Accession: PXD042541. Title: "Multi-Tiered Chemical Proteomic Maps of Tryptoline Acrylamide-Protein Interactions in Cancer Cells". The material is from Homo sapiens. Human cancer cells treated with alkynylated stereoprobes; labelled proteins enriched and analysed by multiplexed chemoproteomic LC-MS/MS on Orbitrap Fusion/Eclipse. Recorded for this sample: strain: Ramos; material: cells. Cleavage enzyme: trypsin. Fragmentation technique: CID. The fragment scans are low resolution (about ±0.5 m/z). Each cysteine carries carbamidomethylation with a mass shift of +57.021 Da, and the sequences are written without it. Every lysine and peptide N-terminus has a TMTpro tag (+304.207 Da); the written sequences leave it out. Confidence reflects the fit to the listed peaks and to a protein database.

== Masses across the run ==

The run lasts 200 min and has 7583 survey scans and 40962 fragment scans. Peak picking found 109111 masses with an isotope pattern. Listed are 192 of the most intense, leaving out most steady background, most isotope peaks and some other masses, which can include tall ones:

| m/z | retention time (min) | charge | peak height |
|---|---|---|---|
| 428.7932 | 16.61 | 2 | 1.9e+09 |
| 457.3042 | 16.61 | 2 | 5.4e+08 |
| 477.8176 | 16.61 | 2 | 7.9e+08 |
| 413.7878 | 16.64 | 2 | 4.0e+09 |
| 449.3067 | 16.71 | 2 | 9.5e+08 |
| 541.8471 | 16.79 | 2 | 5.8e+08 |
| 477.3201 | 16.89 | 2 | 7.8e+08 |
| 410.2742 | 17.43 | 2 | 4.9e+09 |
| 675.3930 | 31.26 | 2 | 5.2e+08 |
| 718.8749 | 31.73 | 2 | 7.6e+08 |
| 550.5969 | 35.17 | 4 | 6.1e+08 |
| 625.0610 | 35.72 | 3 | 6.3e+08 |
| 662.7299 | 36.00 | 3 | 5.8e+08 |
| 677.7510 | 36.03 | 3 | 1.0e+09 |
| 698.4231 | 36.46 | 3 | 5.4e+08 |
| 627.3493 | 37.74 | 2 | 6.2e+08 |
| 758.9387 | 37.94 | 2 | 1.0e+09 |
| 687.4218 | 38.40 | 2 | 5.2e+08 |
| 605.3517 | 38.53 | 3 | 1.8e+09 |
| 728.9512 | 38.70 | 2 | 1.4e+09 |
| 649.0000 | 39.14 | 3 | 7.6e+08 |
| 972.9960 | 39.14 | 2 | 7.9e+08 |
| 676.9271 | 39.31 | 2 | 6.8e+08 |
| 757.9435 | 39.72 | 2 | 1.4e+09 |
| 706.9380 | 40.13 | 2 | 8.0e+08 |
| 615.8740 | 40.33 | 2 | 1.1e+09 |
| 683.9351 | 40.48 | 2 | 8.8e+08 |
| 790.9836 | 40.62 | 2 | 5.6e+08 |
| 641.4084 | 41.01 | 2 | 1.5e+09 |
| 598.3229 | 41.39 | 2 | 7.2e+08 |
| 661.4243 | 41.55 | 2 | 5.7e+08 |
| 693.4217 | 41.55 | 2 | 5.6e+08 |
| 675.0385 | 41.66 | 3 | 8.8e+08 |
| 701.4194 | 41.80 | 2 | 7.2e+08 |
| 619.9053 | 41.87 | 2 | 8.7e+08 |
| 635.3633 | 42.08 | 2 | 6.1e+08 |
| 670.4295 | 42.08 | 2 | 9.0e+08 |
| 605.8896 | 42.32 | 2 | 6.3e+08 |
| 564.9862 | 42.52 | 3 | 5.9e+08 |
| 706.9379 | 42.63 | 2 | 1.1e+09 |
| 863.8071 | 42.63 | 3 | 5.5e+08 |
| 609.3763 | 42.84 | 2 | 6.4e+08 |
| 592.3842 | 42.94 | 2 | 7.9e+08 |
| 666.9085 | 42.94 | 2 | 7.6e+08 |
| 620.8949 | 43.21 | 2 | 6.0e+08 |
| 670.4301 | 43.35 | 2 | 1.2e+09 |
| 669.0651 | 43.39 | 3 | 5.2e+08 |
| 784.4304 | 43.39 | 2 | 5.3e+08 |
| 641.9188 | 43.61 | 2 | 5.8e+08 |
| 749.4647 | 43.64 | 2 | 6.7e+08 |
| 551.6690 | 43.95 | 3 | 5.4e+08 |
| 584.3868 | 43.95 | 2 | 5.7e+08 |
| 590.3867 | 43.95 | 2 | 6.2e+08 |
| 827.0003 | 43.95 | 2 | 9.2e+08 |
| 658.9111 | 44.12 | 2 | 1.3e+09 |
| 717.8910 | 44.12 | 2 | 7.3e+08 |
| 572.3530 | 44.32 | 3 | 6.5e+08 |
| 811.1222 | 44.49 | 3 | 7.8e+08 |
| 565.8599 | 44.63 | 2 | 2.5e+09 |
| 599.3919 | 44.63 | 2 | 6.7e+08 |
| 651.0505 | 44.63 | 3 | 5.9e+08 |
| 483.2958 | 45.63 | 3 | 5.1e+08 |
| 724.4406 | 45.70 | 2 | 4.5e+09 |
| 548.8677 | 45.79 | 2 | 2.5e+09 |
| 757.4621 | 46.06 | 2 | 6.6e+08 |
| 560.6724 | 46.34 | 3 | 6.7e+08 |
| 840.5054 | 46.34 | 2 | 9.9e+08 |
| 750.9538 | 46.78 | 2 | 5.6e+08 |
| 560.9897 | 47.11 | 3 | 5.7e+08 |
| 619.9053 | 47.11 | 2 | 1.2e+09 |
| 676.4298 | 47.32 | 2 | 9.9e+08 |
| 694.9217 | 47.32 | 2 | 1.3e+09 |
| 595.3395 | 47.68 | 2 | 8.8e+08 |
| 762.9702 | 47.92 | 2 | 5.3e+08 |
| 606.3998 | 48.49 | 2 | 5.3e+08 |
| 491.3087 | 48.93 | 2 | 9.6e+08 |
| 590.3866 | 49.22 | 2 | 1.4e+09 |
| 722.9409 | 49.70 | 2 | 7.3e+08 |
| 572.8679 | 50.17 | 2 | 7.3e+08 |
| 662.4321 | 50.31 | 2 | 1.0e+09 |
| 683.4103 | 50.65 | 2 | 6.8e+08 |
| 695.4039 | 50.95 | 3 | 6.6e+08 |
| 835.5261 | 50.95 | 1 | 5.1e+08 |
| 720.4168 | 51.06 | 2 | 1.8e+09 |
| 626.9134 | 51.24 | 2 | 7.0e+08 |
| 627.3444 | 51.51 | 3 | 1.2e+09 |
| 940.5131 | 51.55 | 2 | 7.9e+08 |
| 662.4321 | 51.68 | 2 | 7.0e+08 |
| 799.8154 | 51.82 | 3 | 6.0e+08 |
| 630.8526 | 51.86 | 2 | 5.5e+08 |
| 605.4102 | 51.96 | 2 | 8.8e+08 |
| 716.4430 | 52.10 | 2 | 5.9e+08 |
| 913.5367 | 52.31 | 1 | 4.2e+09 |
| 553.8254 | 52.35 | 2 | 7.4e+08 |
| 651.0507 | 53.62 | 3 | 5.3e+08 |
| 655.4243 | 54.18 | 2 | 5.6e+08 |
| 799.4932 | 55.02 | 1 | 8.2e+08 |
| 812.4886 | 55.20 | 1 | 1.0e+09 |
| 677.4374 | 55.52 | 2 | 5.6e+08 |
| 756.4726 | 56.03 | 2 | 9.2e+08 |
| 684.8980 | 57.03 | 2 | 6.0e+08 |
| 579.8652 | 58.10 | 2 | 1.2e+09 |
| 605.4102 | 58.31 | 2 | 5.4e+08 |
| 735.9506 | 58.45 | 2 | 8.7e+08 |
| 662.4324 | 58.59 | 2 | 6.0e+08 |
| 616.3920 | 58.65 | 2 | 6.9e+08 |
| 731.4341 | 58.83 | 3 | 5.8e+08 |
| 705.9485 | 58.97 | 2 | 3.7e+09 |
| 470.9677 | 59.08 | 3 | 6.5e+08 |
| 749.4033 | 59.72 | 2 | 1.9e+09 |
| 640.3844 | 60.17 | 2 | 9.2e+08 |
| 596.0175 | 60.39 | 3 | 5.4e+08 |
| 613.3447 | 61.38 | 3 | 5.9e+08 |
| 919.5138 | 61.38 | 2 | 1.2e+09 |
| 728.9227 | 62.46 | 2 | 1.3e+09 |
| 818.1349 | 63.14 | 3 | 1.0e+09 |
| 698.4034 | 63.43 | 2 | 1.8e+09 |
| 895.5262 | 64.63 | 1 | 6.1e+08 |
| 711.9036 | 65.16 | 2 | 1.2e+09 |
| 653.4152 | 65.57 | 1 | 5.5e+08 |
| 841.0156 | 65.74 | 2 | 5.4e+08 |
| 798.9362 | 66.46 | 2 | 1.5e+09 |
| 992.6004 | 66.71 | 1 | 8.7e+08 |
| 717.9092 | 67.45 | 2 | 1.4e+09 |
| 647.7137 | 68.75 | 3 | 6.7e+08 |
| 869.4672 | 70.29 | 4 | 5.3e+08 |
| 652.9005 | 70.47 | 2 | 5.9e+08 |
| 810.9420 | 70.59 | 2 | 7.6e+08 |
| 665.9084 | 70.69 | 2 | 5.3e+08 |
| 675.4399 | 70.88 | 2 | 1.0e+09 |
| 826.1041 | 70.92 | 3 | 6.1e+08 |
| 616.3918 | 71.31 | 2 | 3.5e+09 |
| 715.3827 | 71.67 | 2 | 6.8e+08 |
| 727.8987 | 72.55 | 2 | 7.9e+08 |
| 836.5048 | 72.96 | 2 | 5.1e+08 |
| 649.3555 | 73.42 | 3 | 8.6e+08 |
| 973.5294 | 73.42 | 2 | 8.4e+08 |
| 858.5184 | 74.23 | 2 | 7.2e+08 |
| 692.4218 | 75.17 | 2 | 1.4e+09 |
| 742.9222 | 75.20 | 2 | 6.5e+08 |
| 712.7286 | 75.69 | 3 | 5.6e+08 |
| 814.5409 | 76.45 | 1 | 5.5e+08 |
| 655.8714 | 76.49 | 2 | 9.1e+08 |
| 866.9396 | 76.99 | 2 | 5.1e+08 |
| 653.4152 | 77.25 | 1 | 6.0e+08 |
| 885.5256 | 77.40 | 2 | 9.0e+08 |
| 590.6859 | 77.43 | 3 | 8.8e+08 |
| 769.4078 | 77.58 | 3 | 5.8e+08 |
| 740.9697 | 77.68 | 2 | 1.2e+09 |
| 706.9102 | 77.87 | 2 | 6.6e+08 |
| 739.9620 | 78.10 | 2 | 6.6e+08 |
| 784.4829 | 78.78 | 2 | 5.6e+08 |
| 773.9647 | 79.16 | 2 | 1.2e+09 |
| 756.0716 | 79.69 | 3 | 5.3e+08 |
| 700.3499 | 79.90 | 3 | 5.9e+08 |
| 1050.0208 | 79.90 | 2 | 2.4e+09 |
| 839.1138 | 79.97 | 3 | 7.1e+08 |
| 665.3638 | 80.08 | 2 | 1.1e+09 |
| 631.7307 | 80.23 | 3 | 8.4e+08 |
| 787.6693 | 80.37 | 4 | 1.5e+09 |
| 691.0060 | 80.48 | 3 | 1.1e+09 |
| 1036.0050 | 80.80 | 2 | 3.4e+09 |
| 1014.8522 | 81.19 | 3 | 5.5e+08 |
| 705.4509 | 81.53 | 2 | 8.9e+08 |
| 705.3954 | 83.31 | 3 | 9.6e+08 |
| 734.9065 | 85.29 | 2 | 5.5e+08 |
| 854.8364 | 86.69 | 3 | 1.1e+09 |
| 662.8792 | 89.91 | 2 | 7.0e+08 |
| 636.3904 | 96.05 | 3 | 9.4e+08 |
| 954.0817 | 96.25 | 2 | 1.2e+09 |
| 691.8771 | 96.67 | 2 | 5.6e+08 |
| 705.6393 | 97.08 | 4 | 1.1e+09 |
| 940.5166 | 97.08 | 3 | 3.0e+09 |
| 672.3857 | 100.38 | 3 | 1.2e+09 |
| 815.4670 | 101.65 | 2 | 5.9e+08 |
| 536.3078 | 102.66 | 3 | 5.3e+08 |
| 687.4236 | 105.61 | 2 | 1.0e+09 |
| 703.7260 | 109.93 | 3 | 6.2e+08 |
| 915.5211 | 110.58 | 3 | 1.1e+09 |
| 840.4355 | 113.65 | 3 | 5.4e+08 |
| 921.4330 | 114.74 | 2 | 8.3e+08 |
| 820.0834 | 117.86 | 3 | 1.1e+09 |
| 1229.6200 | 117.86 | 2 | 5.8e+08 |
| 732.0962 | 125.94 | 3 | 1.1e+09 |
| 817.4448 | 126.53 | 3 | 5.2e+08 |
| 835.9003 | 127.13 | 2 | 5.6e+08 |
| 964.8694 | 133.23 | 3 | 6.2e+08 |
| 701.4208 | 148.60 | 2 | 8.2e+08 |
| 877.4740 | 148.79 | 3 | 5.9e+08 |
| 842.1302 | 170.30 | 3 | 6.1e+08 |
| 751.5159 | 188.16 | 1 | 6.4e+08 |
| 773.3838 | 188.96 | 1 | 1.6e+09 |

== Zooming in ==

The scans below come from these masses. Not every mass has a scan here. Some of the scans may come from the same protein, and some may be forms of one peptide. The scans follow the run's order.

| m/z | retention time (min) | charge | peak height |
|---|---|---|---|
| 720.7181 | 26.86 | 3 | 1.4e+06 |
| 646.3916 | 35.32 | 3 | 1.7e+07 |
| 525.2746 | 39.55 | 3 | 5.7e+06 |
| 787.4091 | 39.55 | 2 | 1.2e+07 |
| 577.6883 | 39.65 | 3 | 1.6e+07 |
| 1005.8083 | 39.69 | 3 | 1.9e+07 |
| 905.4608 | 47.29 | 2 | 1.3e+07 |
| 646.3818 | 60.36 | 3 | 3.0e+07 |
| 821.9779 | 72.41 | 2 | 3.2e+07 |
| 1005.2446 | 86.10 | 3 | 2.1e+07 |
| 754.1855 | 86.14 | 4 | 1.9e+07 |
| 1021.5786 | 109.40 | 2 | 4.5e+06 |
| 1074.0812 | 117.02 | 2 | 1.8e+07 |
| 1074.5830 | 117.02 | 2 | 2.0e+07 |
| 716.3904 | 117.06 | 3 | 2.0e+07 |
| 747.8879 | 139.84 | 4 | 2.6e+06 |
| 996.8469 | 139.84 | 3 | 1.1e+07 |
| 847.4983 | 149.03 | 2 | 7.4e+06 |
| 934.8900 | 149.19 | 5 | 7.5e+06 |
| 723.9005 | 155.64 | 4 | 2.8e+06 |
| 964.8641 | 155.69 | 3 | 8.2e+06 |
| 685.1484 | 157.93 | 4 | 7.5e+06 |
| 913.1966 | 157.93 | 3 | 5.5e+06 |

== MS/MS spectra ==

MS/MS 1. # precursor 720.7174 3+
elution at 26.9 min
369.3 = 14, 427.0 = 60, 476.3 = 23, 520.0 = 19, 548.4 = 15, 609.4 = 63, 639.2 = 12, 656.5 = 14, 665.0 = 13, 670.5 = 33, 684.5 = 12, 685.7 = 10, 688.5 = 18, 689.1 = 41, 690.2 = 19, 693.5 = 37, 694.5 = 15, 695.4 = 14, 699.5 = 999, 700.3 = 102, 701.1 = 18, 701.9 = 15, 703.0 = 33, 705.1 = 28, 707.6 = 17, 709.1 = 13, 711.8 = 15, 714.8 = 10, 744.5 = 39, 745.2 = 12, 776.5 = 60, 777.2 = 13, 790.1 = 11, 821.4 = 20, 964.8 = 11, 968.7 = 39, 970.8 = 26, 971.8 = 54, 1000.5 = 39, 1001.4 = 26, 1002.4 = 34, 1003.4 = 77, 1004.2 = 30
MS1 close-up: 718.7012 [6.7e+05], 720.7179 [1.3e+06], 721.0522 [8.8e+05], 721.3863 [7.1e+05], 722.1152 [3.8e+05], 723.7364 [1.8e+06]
Peaks accounted for: 609.4 (y5+); 821.4 (y7+ +PD); 427.0 (b2++ +KD); 670.5 (b7++); 776.5 (b9++ +PD)
Candidate: KDVSGPM(ox)PDSYSPR [good]
Protein: Valine--tRNA ligase (VARS1, P26640)

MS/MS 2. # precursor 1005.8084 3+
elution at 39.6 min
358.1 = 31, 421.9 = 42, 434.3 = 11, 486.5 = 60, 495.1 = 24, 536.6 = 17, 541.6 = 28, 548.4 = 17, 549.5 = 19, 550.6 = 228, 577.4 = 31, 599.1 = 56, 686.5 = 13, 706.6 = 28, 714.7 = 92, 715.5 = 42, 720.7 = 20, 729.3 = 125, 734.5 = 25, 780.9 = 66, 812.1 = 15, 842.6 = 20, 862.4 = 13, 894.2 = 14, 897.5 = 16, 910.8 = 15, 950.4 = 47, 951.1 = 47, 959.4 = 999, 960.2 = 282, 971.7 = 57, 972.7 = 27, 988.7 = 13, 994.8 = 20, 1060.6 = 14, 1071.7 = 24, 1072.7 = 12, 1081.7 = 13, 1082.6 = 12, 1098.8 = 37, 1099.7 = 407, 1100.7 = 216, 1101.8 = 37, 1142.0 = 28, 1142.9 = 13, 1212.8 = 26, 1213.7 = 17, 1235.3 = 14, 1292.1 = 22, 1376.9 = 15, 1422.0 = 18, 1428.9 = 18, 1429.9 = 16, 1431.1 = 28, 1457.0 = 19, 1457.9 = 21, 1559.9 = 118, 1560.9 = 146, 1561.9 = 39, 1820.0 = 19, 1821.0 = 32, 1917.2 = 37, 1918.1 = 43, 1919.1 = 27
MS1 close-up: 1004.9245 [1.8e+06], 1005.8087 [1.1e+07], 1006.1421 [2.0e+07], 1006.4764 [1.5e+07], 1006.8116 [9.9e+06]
Peaks accounted for: 734.5 (y6+); 1098.8 (y9+ +SNY); 1212.8 (y10+ +N); 1559.9 (y13+ +PSY); 1820.0 (y15+ +PY); 1917.2 (y16+ +P); 959.4 (y16++); 577.4 (b4+); 714.7 (b5+ +H); 358.1 (b5++); 842.6 (b6+ +Q); 421.9 (b6++); 971.7 (b7+ +E); 486.5 (b7++); 1099.7 (b8+ +Q); 550.6 (b8++); 599.1 (b9++ +P); 729.3 (b11++ +PY); 1142.0 (b18++); 1071.7 (a8+); 972.7 (b7+ iso1); 1100.7 (b8+ iso1); 1213.7 (y10+ iso1)
Candidate: AGGSHQEQPPYPSYNSNYWNSTAR [firm]
Protein: BAG family molecular chaperone regulator 4 (BAG4, O95429)

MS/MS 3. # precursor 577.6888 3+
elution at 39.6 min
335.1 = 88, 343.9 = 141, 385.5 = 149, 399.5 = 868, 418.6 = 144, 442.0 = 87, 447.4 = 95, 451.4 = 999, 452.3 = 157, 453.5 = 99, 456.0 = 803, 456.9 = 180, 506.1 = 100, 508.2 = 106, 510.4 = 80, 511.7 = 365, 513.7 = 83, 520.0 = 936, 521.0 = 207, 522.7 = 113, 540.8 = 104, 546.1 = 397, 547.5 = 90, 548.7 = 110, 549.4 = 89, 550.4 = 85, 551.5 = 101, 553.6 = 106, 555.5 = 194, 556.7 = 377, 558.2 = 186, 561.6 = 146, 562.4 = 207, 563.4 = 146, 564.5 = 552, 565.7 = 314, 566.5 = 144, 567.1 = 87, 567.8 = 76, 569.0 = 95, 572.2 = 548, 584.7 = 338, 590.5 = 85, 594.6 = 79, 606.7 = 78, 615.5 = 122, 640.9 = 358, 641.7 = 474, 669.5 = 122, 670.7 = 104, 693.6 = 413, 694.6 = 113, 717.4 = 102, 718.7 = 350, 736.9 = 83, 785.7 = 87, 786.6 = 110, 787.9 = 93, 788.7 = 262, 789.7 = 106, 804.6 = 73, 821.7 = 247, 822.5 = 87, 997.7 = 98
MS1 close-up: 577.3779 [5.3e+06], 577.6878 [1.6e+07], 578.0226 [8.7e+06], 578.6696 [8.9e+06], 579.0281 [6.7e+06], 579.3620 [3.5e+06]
Peaks accounted for: 451.4 (y1+ +K); 564.5 (y2+ +L); 693.6 (y3+ +E); 555.5 (b2+ +LH); 669.5 (b3+ +N); 399.5 (b4++ +Q); 456.0 (b5++ +L); 520.0 (b6++ +Q); 584.7 (b7++ +E); 640.9 (b8++ +L); 547.5 (y2-NH3+); 804.6 (y4-NH3+); 572.2 (parent-H2O+++); 452.3 (y1+ iso1); 694.6 (y3+ iso1)
Candidate: LHNQLQELK [firm]
Protein: Kinesin-like protein KIFC1 (KIFC1, Q9BW19)

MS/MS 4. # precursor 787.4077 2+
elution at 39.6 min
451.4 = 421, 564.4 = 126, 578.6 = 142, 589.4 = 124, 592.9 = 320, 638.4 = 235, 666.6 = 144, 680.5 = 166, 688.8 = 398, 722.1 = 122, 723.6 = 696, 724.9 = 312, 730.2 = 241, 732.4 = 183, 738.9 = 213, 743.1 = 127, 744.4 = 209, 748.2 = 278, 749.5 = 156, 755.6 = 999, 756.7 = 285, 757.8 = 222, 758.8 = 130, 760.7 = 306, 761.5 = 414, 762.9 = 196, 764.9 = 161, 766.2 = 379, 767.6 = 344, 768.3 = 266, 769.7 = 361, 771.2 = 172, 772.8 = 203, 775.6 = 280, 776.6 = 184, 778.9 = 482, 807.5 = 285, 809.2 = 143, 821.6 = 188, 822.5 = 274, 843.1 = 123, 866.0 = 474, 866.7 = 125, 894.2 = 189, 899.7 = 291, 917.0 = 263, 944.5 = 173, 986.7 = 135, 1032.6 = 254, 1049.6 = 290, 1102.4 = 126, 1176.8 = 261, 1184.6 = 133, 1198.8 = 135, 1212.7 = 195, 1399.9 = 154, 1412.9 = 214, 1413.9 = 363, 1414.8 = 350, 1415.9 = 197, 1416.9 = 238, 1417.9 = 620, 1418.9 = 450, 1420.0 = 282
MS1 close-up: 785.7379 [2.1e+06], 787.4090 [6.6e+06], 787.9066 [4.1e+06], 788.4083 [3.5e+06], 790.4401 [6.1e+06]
Peaks accounted for: 807.5 (y7+); 1049.6 (y9+ +LE); 1212.7 (y10+ +Y); 638.4 (b3+ +GYL); 767.6 (b4+ +E); 1198.8 (b8+); 1399.9 (b10+ +SN); 1032.6 (y9-NH3+); 778.9 (parent-H2O++)
Candidate: GYLECSALSNR [good]
Protein: Rho-related GTP-binding protein RhoH (RHOH, Q15669)

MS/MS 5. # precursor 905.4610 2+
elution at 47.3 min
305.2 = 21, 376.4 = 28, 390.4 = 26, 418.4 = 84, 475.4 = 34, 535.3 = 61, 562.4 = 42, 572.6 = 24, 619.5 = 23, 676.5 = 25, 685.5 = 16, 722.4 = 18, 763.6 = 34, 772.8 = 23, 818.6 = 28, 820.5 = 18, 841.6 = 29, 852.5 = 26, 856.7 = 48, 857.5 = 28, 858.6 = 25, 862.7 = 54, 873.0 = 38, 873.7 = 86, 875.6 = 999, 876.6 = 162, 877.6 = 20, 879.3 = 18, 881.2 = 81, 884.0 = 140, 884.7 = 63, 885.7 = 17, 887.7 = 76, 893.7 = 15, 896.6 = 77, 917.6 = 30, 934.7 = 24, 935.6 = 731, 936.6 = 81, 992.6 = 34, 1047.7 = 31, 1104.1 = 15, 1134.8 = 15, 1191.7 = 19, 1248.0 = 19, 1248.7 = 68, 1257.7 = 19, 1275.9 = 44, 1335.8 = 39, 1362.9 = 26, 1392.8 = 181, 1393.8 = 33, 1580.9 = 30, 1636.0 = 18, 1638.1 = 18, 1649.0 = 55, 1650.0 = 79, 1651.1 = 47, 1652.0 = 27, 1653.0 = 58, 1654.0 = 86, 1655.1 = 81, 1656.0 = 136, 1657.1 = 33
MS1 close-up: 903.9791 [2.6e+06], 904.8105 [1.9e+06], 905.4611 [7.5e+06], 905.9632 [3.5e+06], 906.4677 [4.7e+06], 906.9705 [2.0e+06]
Peaks accounted for: 535.3 (y4+); 818.6 (y7+ +PSV); 875.6 (y8+ +G); 1047.7 (y10+ +GD); 1248.7 (y13+ +GGS); 1335.8 (y14+ +S); 1392.8 (y15+ +G); 418.4 (b1+ +L); 475.4 (b2+ +G); 562.4 (b3+ +S); 619.5 (b4+ +G); 676.5 (b5+ +G); 763.6 (b6+ +S); 820.5 (b7+ +G); 935.6 (b8+ +D); 992.6 (b9+ +G); 1275.9 (b12+ +PSV); 1362.9 (b13+ +S); 1636.0 (b15+ +WS); 917.6 (b8-H2O+); 1257.7 (b12-H2O+); 390.4 (a1+); 896.6 (parent-H2O++); 876.6 (y8+ iso1); 936.6 (b8+ iso1); 1393.8 (y15+ iso1)
Candidate: LGSGGSGDGPSVSWSR [firm]
Protein: Centrosomal protein CCDC61 (CCDC61, Q9Y6R9)

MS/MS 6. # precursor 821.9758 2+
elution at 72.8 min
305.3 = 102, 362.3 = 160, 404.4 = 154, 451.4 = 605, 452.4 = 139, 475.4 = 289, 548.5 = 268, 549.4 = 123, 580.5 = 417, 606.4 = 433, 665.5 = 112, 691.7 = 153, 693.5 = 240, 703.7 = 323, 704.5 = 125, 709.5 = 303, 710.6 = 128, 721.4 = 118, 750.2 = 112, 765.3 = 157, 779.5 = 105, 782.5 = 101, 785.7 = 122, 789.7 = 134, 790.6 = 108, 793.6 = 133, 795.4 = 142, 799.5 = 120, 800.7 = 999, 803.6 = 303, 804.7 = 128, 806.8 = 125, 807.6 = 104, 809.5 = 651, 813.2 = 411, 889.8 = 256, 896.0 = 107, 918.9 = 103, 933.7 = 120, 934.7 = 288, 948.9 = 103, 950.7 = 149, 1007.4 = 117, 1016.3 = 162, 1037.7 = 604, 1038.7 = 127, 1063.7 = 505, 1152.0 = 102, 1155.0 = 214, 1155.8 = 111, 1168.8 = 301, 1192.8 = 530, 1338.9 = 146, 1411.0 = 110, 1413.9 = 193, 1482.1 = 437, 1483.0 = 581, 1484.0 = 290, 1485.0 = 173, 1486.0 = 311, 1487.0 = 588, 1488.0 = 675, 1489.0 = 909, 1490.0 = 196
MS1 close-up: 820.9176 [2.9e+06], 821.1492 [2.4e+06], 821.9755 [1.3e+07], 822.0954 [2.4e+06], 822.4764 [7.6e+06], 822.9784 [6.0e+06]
Peaks accounted for: 451.4 (y1+ +K); 580.5 (y2+ +E); 709.5 (y3+ +E); 950.7 (y5+ +QL); 1037.7 (y6+ +S); 1168.8 (y7+ +M); 362.3 (b1+ +G); 475.4 (b2+ +L); 606.4 (b3+ +M); 693.5 (b4+ +S); 934.7 (b6+ +QL); 1063.7 (b7+ +E); 1192.8 (b8+ +E); 803.6 (b5-H2O+); 665.5 (a4+); 813.2 (parent-H2O++); 452.4 (y1+ iso1); 710.6 (y3+ iso1); 804.7 (b5-H2O+ iso1); 1038.7 (y6+ iso1)
Candidate: GLMSQLEEK [firm]
Protein: Kinesin-like protein KIFC1 (KIFC1, Q9BW19)

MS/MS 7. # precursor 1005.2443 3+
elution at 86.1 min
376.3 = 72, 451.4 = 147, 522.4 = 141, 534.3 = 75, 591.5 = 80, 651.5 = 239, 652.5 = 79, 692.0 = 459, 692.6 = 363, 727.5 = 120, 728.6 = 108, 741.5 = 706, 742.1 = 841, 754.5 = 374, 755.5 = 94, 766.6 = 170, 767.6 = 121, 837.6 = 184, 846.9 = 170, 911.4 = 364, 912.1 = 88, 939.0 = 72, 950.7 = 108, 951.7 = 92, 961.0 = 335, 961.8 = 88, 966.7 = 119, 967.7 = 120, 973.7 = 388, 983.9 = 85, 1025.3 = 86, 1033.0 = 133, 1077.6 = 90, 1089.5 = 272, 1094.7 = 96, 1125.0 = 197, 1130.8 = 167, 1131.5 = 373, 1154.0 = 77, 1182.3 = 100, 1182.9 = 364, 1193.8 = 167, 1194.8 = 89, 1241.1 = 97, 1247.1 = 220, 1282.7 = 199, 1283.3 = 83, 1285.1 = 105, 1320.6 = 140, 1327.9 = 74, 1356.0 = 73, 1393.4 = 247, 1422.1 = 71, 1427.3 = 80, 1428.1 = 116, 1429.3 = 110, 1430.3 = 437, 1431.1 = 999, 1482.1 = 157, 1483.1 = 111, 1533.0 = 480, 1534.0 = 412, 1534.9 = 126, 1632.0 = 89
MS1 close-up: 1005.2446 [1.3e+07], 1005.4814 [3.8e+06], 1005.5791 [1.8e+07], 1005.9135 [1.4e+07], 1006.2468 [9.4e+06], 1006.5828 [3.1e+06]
Peaks accounted for: 451.4 (y1+ +K); 522.4 (y2+ +A); 651.5 (y3+ +E); 766.6 (y4+ +D); 837.6 (y5+ +A); 966.7 (y6+ +E); 1094.7 (y7+ +Q); 1193.8 (y8+ +V); 1533.0 (y11+ +PLE); 1632.0 (y12+ +V); 1033.0 (y13++ +K); 1130.8 (y15++ +PV); 1241.1 (y17++ +GY); 376.3 (b1+ +A); 534.3 (b3+ +AS); 591.5 (b4+ +G); 754.5 (b5+ +Y); 950.7 (b7+ +PV); 692.0 (b8++ +K); 1482.1 (b9+ +V); 741.5 (b9++); 846.9 (b11++ +PL); 911.4 (b12++ +E); 961.0 (b13++ +V); 1089.5 (b15++ +QE); 1125.0 (b16++ +A); 1182.3 (b17++ +D); 1247.1 (b18++ +E); 1282.7 (b19++ +A); 1077.6 (y7-NH3+); 652.5 (y3+ iso1); 755.5 (b5+ iso1); 1194.8 (y8+ iso1); 1483.1 (b9+ iso1); 1534.0 (y11+ iso1)
Candidate: AASGYPVKVPLEVQEADEAK [firm]
Protein: Valine--tRNA ligase (VARS1, P26640)

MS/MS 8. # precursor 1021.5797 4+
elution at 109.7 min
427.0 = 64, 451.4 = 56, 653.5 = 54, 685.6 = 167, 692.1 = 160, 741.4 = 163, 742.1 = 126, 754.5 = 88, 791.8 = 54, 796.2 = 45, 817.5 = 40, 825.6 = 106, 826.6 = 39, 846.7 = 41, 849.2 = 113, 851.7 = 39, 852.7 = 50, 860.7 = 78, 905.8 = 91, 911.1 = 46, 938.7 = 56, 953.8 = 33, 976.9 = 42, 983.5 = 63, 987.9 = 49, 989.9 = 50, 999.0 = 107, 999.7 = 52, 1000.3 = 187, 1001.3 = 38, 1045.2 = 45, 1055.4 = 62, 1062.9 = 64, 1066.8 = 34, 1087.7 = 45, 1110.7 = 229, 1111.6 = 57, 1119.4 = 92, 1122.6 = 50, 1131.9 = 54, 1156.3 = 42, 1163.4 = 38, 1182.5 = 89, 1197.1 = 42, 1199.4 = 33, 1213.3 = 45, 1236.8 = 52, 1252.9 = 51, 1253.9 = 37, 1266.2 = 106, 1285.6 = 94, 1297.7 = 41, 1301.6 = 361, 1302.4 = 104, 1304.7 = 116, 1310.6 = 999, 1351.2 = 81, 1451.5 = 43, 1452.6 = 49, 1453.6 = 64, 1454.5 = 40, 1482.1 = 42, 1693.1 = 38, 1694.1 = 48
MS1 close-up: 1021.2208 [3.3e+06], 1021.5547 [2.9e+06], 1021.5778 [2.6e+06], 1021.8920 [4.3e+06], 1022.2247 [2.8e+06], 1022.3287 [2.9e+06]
Peaks accounted for: 1087.7 (y9+); 796.2 (y11++ +AK); 860.7 (y12++ +E); 953.8 (y14++ +AD); 1131.9 (y17++ +VQE); 1252.9 (y19++ +LE); 1301.6 (y20++ +P); 1110.7 (y24+++); 754.5 (b5+); 692.1 (b8++ +PVK); 1482.1 (b9+ +V); 741.4 (b9++); 911.1 (b12++ +PLE); 1182.5 (b17++)
Candidate: AASGYPVKVPLEVQEADEAKLQQTEAELR isolated at M+1 [good]; AASGYPVKVPLEVQ(deam)EADEAKLQQTEAELR [speculative]
Protein: Valine--tRNA ligase (VARS1, P26640)

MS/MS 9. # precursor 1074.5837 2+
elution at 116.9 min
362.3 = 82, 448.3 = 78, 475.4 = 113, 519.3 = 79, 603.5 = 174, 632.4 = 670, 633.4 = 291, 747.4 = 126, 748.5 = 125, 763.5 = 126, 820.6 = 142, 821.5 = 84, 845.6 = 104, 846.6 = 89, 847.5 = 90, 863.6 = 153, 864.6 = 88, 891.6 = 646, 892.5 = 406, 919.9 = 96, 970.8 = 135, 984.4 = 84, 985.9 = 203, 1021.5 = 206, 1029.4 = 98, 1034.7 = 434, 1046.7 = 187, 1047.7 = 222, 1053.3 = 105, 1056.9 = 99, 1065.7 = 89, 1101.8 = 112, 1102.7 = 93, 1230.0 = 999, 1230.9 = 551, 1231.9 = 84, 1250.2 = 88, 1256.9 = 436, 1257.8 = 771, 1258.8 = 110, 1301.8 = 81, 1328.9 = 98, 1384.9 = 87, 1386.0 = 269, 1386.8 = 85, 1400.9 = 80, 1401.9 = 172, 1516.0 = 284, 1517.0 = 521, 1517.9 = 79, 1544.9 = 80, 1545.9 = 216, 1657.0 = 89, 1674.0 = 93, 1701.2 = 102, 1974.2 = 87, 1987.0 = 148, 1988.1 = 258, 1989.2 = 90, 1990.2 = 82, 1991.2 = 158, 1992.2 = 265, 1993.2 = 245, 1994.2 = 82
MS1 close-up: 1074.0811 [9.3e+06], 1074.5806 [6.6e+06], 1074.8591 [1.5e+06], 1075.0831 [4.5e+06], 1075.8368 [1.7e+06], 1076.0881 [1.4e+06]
Peaks accounted for: 448.3 (y4+); 519.3 (y5+ +A); 632.4 (y6+ +L); 747.4 (y7+ +D); 846.6 (y8+ +V); 1046.7 (y10+ +SL); 1256.9 (y12+ +PL); 1384.9 (y14+ +GA); 1544.9 (y15+ +C); 362.3 (b1+ +G); 475.4 (b2+ +L); 603.5 (b3+ +Q); 763.5 (b4+ +C); 820.6 (b5+ +G); 891.6 (b6+ +A); 1101.8 (b8+ +PL); 1301.8 (b10+ +SL); 1400.9 (b11+ +V); 1516.0 (b12+ +D); 863.6 (a6+); 633.4 (y6+ iso1); 821.5 (b5+ iso1); 892.5 (b6+ iso1); 1102.7 (b8+ iso1)
Candidate: GLQCGAPLSLVDLAGSER isolated at M+1 [firm]
Protein: Kinesin-like protein KIFC1 (KIFC1, Q9BW19)

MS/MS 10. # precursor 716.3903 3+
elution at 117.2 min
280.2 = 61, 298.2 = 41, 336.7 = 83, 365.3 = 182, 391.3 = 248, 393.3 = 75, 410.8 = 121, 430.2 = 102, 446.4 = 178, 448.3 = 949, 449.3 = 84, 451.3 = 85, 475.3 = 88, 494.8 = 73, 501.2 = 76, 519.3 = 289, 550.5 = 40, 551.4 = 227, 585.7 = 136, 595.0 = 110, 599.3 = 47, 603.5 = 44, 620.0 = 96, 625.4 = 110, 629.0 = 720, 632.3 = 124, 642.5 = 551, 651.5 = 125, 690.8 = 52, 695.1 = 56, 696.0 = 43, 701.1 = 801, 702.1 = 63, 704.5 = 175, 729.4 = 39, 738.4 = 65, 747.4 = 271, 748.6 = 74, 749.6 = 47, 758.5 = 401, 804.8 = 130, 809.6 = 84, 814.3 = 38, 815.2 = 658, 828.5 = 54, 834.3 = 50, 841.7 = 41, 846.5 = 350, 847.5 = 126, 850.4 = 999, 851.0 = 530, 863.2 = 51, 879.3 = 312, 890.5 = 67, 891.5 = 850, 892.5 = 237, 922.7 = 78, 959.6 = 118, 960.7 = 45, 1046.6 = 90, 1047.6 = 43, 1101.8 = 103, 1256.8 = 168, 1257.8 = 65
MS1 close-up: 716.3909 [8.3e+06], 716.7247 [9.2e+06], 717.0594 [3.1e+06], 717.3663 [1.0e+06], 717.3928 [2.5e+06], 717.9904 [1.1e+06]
Peaks accounted for: 391.3 (y3+ +SER); 448.3 (y4+ +G); 519.3 (y5+ +A); 632.3 (y6+ +L); 747.4 (y7+ +D); 846.5 (y8+ +V); 959.6 (y9+ +L); 1046.6 (y10+ +S); 1256.8 (y12+ +PL); 629.0 (y12++); 475.3 (b2+ +GL); 603.5 (b3+ +Q); 410.8 (b5++ +CG); 891.5 (b6+ +A); 446.4 (b6++); 551.4 (b8++ +PL); 595.0 (b9++ +S); 651.5 (b10++ +L); 701.1 (b11++ +V); 758.5 (b12++ +D); 815.2 (b13++ +L); 850.4 (b14++ +A); 879.3 (b15++ +G); 922.7 (b16++ +S); 430.2 (y4-H2O+); 501.2 (y5-H2O+); 729.4 (y7-H2O+); 620.0 (y12-H2O++); 642.5 (b10-H2O++); 449.3 (y4+ iso1); 748.6 (y7+ iso1); 847.5 (y8+ iso1); 892.5 (b6+ iso1); 960.7 (y9+ iso1); 1047.6 (y10+ iso1); 1257.8 (y12+ iso1)
Candidate: GLQCGAPLSLVDLAGSER [firm]
Protein: Kinesin-like protein KIFC1 (KIFC1, Q9BW19)

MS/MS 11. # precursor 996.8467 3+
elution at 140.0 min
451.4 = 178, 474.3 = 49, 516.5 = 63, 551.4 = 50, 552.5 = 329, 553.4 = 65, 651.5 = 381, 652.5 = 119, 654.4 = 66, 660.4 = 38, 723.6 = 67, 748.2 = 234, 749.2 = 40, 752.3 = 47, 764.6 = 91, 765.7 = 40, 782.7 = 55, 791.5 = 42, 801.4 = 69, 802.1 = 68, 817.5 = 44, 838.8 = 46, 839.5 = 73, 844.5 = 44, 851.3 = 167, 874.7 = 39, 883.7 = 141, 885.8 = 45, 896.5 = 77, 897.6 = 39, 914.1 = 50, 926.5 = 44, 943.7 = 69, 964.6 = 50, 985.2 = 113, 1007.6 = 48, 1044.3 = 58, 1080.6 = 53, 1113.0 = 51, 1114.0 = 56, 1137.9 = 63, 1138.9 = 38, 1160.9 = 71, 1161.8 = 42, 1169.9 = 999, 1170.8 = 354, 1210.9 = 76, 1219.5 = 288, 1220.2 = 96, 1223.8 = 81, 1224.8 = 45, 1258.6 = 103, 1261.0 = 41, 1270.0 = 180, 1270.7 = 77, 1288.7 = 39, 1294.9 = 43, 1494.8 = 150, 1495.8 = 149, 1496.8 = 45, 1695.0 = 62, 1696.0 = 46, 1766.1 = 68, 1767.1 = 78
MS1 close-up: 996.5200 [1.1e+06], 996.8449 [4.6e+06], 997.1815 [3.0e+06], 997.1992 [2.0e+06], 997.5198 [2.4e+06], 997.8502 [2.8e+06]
Peaks accounted for: 451.4 (y1+ +K); 552.5 (y2+ +T); 651.5 (y3+ +V); 764.6 (y4+ +I); 1007.6 (y6+ +DQ); 1223.8 (y8+ +SE); 1294.9 (y9+ +A); 748.2 (y11++ +SL); 654.4 (b2+ +WY); 817.5 (b3+ +Y); 964.6 (b4+ +F); 791.5 (b10++); 1766.1 (b12+ +LA); 883.7 (b12++); 1113.0 (b16++); 1169.9 (b17++ +I); 1219.5 (b18++ +V); 1270.0 (b19++ +T); 1494.8 (b9+ or y11+); 553.4 (y2+ iso1); 652.5 (y3+ iso1); 765.7 (y4+ iso1); 1224.8 (y8+ iso1); 1767.1 (b12+ iso1)
Candidate: WYYFDDSNVSLASEDQIVTK [firm]
Protein: Ubiquitin carboxyl-terminal hydrolase 4 (USP4, Q13107)

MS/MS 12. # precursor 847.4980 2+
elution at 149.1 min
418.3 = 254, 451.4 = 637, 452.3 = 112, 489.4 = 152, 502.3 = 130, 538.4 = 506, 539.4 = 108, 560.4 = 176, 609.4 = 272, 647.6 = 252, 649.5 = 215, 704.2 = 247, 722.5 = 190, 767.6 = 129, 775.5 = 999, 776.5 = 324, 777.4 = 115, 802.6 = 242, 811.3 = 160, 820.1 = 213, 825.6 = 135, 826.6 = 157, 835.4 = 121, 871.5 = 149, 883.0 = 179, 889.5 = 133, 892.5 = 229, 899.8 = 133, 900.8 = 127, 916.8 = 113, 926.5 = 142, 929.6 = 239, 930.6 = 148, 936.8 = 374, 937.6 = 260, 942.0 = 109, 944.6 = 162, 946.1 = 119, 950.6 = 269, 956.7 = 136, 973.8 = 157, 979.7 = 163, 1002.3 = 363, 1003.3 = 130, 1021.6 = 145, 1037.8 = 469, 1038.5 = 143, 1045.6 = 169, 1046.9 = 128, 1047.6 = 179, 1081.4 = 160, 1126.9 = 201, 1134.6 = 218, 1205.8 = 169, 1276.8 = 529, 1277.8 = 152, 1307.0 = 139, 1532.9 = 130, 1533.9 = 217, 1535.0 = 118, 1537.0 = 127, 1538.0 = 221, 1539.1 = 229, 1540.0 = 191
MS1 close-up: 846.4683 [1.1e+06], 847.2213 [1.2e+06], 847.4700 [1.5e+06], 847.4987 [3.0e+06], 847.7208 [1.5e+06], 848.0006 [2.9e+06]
Peaks accounted for: 649.5 (y5+); 892.5 (y7+ +NE); 1021.6 (y8+ +E); 1134.6 (y9+ +L); 1205.8 (y10+ +A); 1276.8 (y11+ +A); 418.3 (b1+ +I); 489.4 (b2+ +A); 560.4 (b3+ +A); 802.6 (b5+ +LE); 1045.6 (b7+ +NE); 1277.8 (y11+ iso1)
Candidate: IAALENELTFLR [firm]
Protein: Mitochondrial fission regulator 2 (MTFR2, Q6P444)

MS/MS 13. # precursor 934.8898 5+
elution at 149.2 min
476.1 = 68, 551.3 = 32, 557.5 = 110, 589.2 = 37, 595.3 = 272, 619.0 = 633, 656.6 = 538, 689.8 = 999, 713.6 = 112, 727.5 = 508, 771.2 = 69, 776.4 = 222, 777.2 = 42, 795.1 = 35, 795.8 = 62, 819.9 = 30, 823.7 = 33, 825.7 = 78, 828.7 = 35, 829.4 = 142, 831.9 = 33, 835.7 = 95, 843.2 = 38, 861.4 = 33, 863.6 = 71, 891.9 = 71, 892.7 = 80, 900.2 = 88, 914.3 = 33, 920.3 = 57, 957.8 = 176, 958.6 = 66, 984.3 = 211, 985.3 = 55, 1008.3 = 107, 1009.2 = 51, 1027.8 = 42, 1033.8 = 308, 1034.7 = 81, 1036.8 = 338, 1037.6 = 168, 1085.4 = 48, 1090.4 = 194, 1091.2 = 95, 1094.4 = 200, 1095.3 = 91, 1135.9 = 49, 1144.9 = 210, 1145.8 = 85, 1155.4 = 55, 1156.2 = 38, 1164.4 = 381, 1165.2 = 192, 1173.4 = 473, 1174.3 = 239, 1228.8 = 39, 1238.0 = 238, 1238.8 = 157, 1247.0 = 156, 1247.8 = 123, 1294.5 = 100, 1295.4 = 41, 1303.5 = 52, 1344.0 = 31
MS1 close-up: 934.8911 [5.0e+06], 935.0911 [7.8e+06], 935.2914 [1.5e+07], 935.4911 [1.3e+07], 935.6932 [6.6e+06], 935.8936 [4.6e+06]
Peaks accounted for: 843.2 (y15++); 900.2 (y16++ +N); 1008.3 (y18++ +TD); 1036.8 (y19++ +G); 1094.4 (y20++ +D); 1144.9 (y21++ +T); 1173.4 (y22++ +G); 1247.0 (y23++ +F); 1303.5 (y24++ +L); 713.6 (b7++); 771.2 (b8++ +D); 835.7 (b9++ +E); 984.3 (b12++ +IAL); 1033.8 (b13++ +V); 1090.4 (b14++ +L); 861.4 (b5-H2O+)
Candidate: QVFAENKDEIALVLFGTDGTDNPLSGGDQYQNITVHR [good]
Protein: X-ray repair cross-complementing protein 5 (XRCC5, P13010)

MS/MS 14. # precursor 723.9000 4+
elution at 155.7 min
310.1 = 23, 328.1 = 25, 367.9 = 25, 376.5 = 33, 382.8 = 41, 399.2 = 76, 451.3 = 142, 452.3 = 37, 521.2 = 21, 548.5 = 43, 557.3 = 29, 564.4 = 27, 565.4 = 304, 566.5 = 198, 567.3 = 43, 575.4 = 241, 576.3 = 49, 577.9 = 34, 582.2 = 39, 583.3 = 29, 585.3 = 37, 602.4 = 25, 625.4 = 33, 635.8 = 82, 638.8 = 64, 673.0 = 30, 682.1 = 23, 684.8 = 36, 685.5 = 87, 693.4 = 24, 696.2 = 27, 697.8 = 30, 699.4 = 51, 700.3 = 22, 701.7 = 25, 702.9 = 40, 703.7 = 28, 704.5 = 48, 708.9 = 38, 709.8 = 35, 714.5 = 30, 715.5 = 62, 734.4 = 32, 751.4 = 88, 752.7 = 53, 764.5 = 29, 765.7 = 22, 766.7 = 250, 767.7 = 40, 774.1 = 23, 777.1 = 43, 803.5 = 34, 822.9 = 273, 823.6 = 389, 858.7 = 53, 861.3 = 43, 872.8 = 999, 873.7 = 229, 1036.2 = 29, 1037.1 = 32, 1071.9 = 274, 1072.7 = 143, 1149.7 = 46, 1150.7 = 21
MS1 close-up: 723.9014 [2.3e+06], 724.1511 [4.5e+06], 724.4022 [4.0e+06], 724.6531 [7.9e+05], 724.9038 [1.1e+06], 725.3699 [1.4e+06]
Peaks accounted for: 451.3 (y1+ +K); 565.4 (y2+ +N); 751.4 (y3+ +W); 1149.7 (y7+); 575.4 (y7++); 635.8 (b8++); 766.7 (b10++ +YV); 822.9 (b11++ +L); 872.8 (b12++ +V); 1036.2 (b15++ +PTE); 1071.9 (b16++ +A); 734.4 (y3-NH3+); 452.3 (y1+ iso1); 1150.7 (y7+ iso1)
Candidate: EHLIDELDYVLVPTEAWNK [firm]
Protein: Ubiquitin carboxyl-terminal hydrolase 4 (USP4, Q13107)

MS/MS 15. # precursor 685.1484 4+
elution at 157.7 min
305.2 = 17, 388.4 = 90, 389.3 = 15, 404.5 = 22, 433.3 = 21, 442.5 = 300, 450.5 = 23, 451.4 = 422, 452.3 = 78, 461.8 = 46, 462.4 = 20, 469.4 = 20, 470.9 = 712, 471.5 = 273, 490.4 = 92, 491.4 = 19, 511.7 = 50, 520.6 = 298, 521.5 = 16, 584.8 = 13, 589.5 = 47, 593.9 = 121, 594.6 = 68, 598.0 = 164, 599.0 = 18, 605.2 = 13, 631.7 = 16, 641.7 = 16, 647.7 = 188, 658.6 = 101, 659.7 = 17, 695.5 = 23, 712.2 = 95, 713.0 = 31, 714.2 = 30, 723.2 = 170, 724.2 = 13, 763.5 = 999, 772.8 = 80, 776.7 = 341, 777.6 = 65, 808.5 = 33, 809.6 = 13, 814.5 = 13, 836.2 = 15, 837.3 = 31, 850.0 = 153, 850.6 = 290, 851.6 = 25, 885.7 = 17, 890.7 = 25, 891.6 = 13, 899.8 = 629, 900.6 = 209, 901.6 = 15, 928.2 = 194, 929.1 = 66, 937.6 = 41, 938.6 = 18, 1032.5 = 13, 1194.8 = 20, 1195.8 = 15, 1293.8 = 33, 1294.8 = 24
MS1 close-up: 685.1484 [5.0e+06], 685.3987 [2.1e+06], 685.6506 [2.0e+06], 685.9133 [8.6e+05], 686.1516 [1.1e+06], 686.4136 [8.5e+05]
Peaks accounted for: 451.4 (y1+ +K); 442.5 (y2++ +K); 470.9 (y3++ +G); 520.6 (y4++ +V); 593.9 (y5++ +F); 658.6 (y6++ +E); 723.2 (y7++ +E); 837.3 (y9++ +EV); 404.5 (b1+ +V); 695.5 (b3+ +QY); 808.5 (b4+ +L); 937.6 (b5+ +E); 1194.8 (b7+ +QE); 598.0 (b7++); 1293.8 (b8+ +V); 647.7 (b8++); 712.2 (b9++ +E); 776.7 (b10++ +E); 850.0 (b11++ +F); 899.8 (b12++ +V); 928.2 (b13++ +G); 433.3 (y1-H2O+); 763.5 (y8-H2O++); 452.3 (y1+ iso1); 809.6 (b4+ iso1); 938.6 (b5+ iso1); 1195.8 (b7+ iso1); 1294.8 (b8+ iso1)
Candidate: VQYLEQEVEEFVGKK [firm]
Protein: BAG family molecular chaperone regulator 4 (BAG4, O95429)

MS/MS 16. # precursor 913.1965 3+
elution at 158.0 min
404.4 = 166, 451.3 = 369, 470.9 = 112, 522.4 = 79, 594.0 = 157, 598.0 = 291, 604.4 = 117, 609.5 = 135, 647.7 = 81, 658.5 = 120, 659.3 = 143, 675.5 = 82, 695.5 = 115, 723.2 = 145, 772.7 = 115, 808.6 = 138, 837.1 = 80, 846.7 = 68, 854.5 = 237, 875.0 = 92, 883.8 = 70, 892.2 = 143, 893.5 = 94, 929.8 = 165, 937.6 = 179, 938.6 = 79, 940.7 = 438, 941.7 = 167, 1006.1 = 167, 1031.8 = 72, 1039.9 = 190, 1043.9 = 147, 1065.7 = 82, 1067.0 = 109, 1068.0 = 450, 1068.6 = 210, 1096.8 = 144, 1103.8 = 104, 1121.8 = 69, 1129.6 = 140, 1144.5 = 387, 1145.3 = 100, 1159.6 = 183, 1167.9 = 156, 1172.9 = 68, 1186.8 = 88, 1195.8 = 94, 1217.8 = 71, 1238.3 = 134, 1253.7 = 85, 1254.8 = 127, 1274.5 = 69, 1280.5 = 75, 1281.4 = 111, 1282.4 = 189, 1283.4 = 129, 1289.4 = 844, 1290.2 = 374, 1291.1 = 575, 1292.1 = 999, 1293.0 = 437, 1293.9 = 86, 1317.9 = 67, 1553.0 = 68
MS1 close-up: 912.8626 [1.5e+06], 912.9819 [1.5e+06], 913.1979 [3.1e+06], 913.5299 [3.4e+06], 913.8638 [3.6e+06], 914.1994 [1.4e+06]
Same neutral mass as scan 15, at another charge and at about the same time. Recurring here: scan 15's b7++, b8++, y1+, y3++, y5++, y6++, y7++ and y9++.
Peaks accounted for: 451.3 (y1+ +K); 883.8 (y2+ +K); 940.7 (y3+ +G); 470.9 (y3++); 1039.9 (y4+ +V); 1186.8 (y5+ +F); 594.0 (y5++); 658.5 (y6++ +E); 723.2 (y7++ +E); 772.7 (y8++ +V); 837.1 (y9++ +E); 1103.8 (y13++); 1167.9 (y14++ +Q); 404.4 (b1+ +V); 695.5 (b3+ +QY); 808.6 (b4+ +L); 937.6 (b5+ +E); 1065.7 (b6+ +Q); 598.0 (b7++ +E); 647.7 (b8++ +V); 1144.5 (b14++); 892.2 (y10-H2O++); 938.6 (b5+ iso1); 941.7 (y3+ iso1)
Candidate: VQYLEQEVEEFVGKK [firm]
Protein: BAG family molecular chaperone regulator 4 (BAG4, O95429)

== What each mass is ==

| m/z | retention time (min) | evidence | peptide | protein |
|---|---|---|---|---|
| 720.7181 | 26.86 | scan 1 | KDVSGPM(ox)PDSYSPR | VARS1 |
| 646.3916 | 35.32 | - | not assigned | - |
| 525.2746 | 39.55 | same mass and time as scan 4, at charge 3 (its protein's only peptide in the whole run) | GYLECSALSNR | RHOH (rests on one peptide) |
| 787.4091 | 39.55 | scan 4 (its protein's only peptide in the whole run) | GYLECSALSNR | RHOH (rests on one peptide) |
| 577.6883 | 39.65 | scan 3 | LHNQLQELK | KIFC1 |
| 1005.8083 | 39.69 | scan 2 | AGGSHQEQPPYPSYNSNYWNSTAR | BAG4 |
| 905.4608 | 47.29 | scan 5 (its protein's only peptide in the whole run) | LGSGGSGDGPSVSWSR | CCDC61 (rests on one peptide) |
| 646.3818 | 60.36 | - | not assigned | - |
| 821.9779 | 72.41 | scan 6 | GLMSQLEEK | KIFC1 |
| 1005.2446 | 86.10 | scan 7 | AASGYPVKVPLEVQEADEAK | VARS1 |
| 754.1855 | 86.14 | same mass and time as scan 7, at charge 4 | AASGYPVKVPLEVQEADEAK | VARS1 |
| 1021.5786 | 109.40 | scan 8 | AASGYPVKVPLEVQEADEAKLQQTEAELR isolated at M+1 | VARS1 |
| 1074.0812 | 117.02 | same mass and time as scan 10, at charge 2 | GLQCGAPLSLVDLAGSER | KIFC1 |
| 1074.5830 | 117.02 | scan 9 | GLQCGAPLSLVDLAGSER isolated at M+1 | KIFC1 |
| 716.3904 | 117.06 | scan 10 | GLQCGAPLSLVDLAGSER | KIFC1 |
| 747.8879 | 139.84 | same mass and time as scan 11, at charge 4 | WYYFDDSNVSLASEDQIVTK | USP4 |
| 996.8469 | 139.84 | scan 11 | WYYFDDSNVSLASEDQIVTK | USP4 |
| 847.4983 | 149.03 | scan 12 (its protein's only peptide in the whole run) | IAALENELTFLR | MTFR2 (rests on one peptide) |
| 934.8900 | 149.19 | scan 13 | QVFAENKDEIALVLFGTDGTDNPLSGGDQYQNITVHR | XRCC5 |
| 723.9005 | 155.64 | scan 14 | EHLIDELDYVLVPTEAWNK | USP4 |
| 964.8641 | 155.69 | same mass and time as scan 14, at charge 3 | EHLIDELDYVLVPTEAWNK | USP4 |
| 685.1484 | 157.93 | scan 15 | VQYLEQEVEEFVGKK | BAG4 |
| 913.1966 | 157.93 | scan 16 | VQYLEQEVEEFVGKK | BAG4 |

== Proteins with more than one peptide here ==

- Scans 1, 7 and 8: 3 peptides of Valine--tRNA ligase (VARS1, P26640). These scans cover residues 290-303 and 1223-1251 of its 1264 residues.
- Scans 2, 15 and 16: 2 peptides of BAG family molecular chaperone regulator 4 (BAG4, O95429). These scans cover residues 85-108 and 390-404 of its 457 residues.
- Scans 3, 6, 9 and 10: 3 peptides of Kinesin-like protein KIFC1 (KIFC1, Q9BW19). These scans cover residues 243-251, 300-308 and 554-571 of its 673 residues.
- Scans 11 and 14: 2 peptides of Ubiquitin carboxyl-terminal hydrolase 4 (USP4, Q13107). These scans cover residues 85-103 and 894-913 of its 963 residues.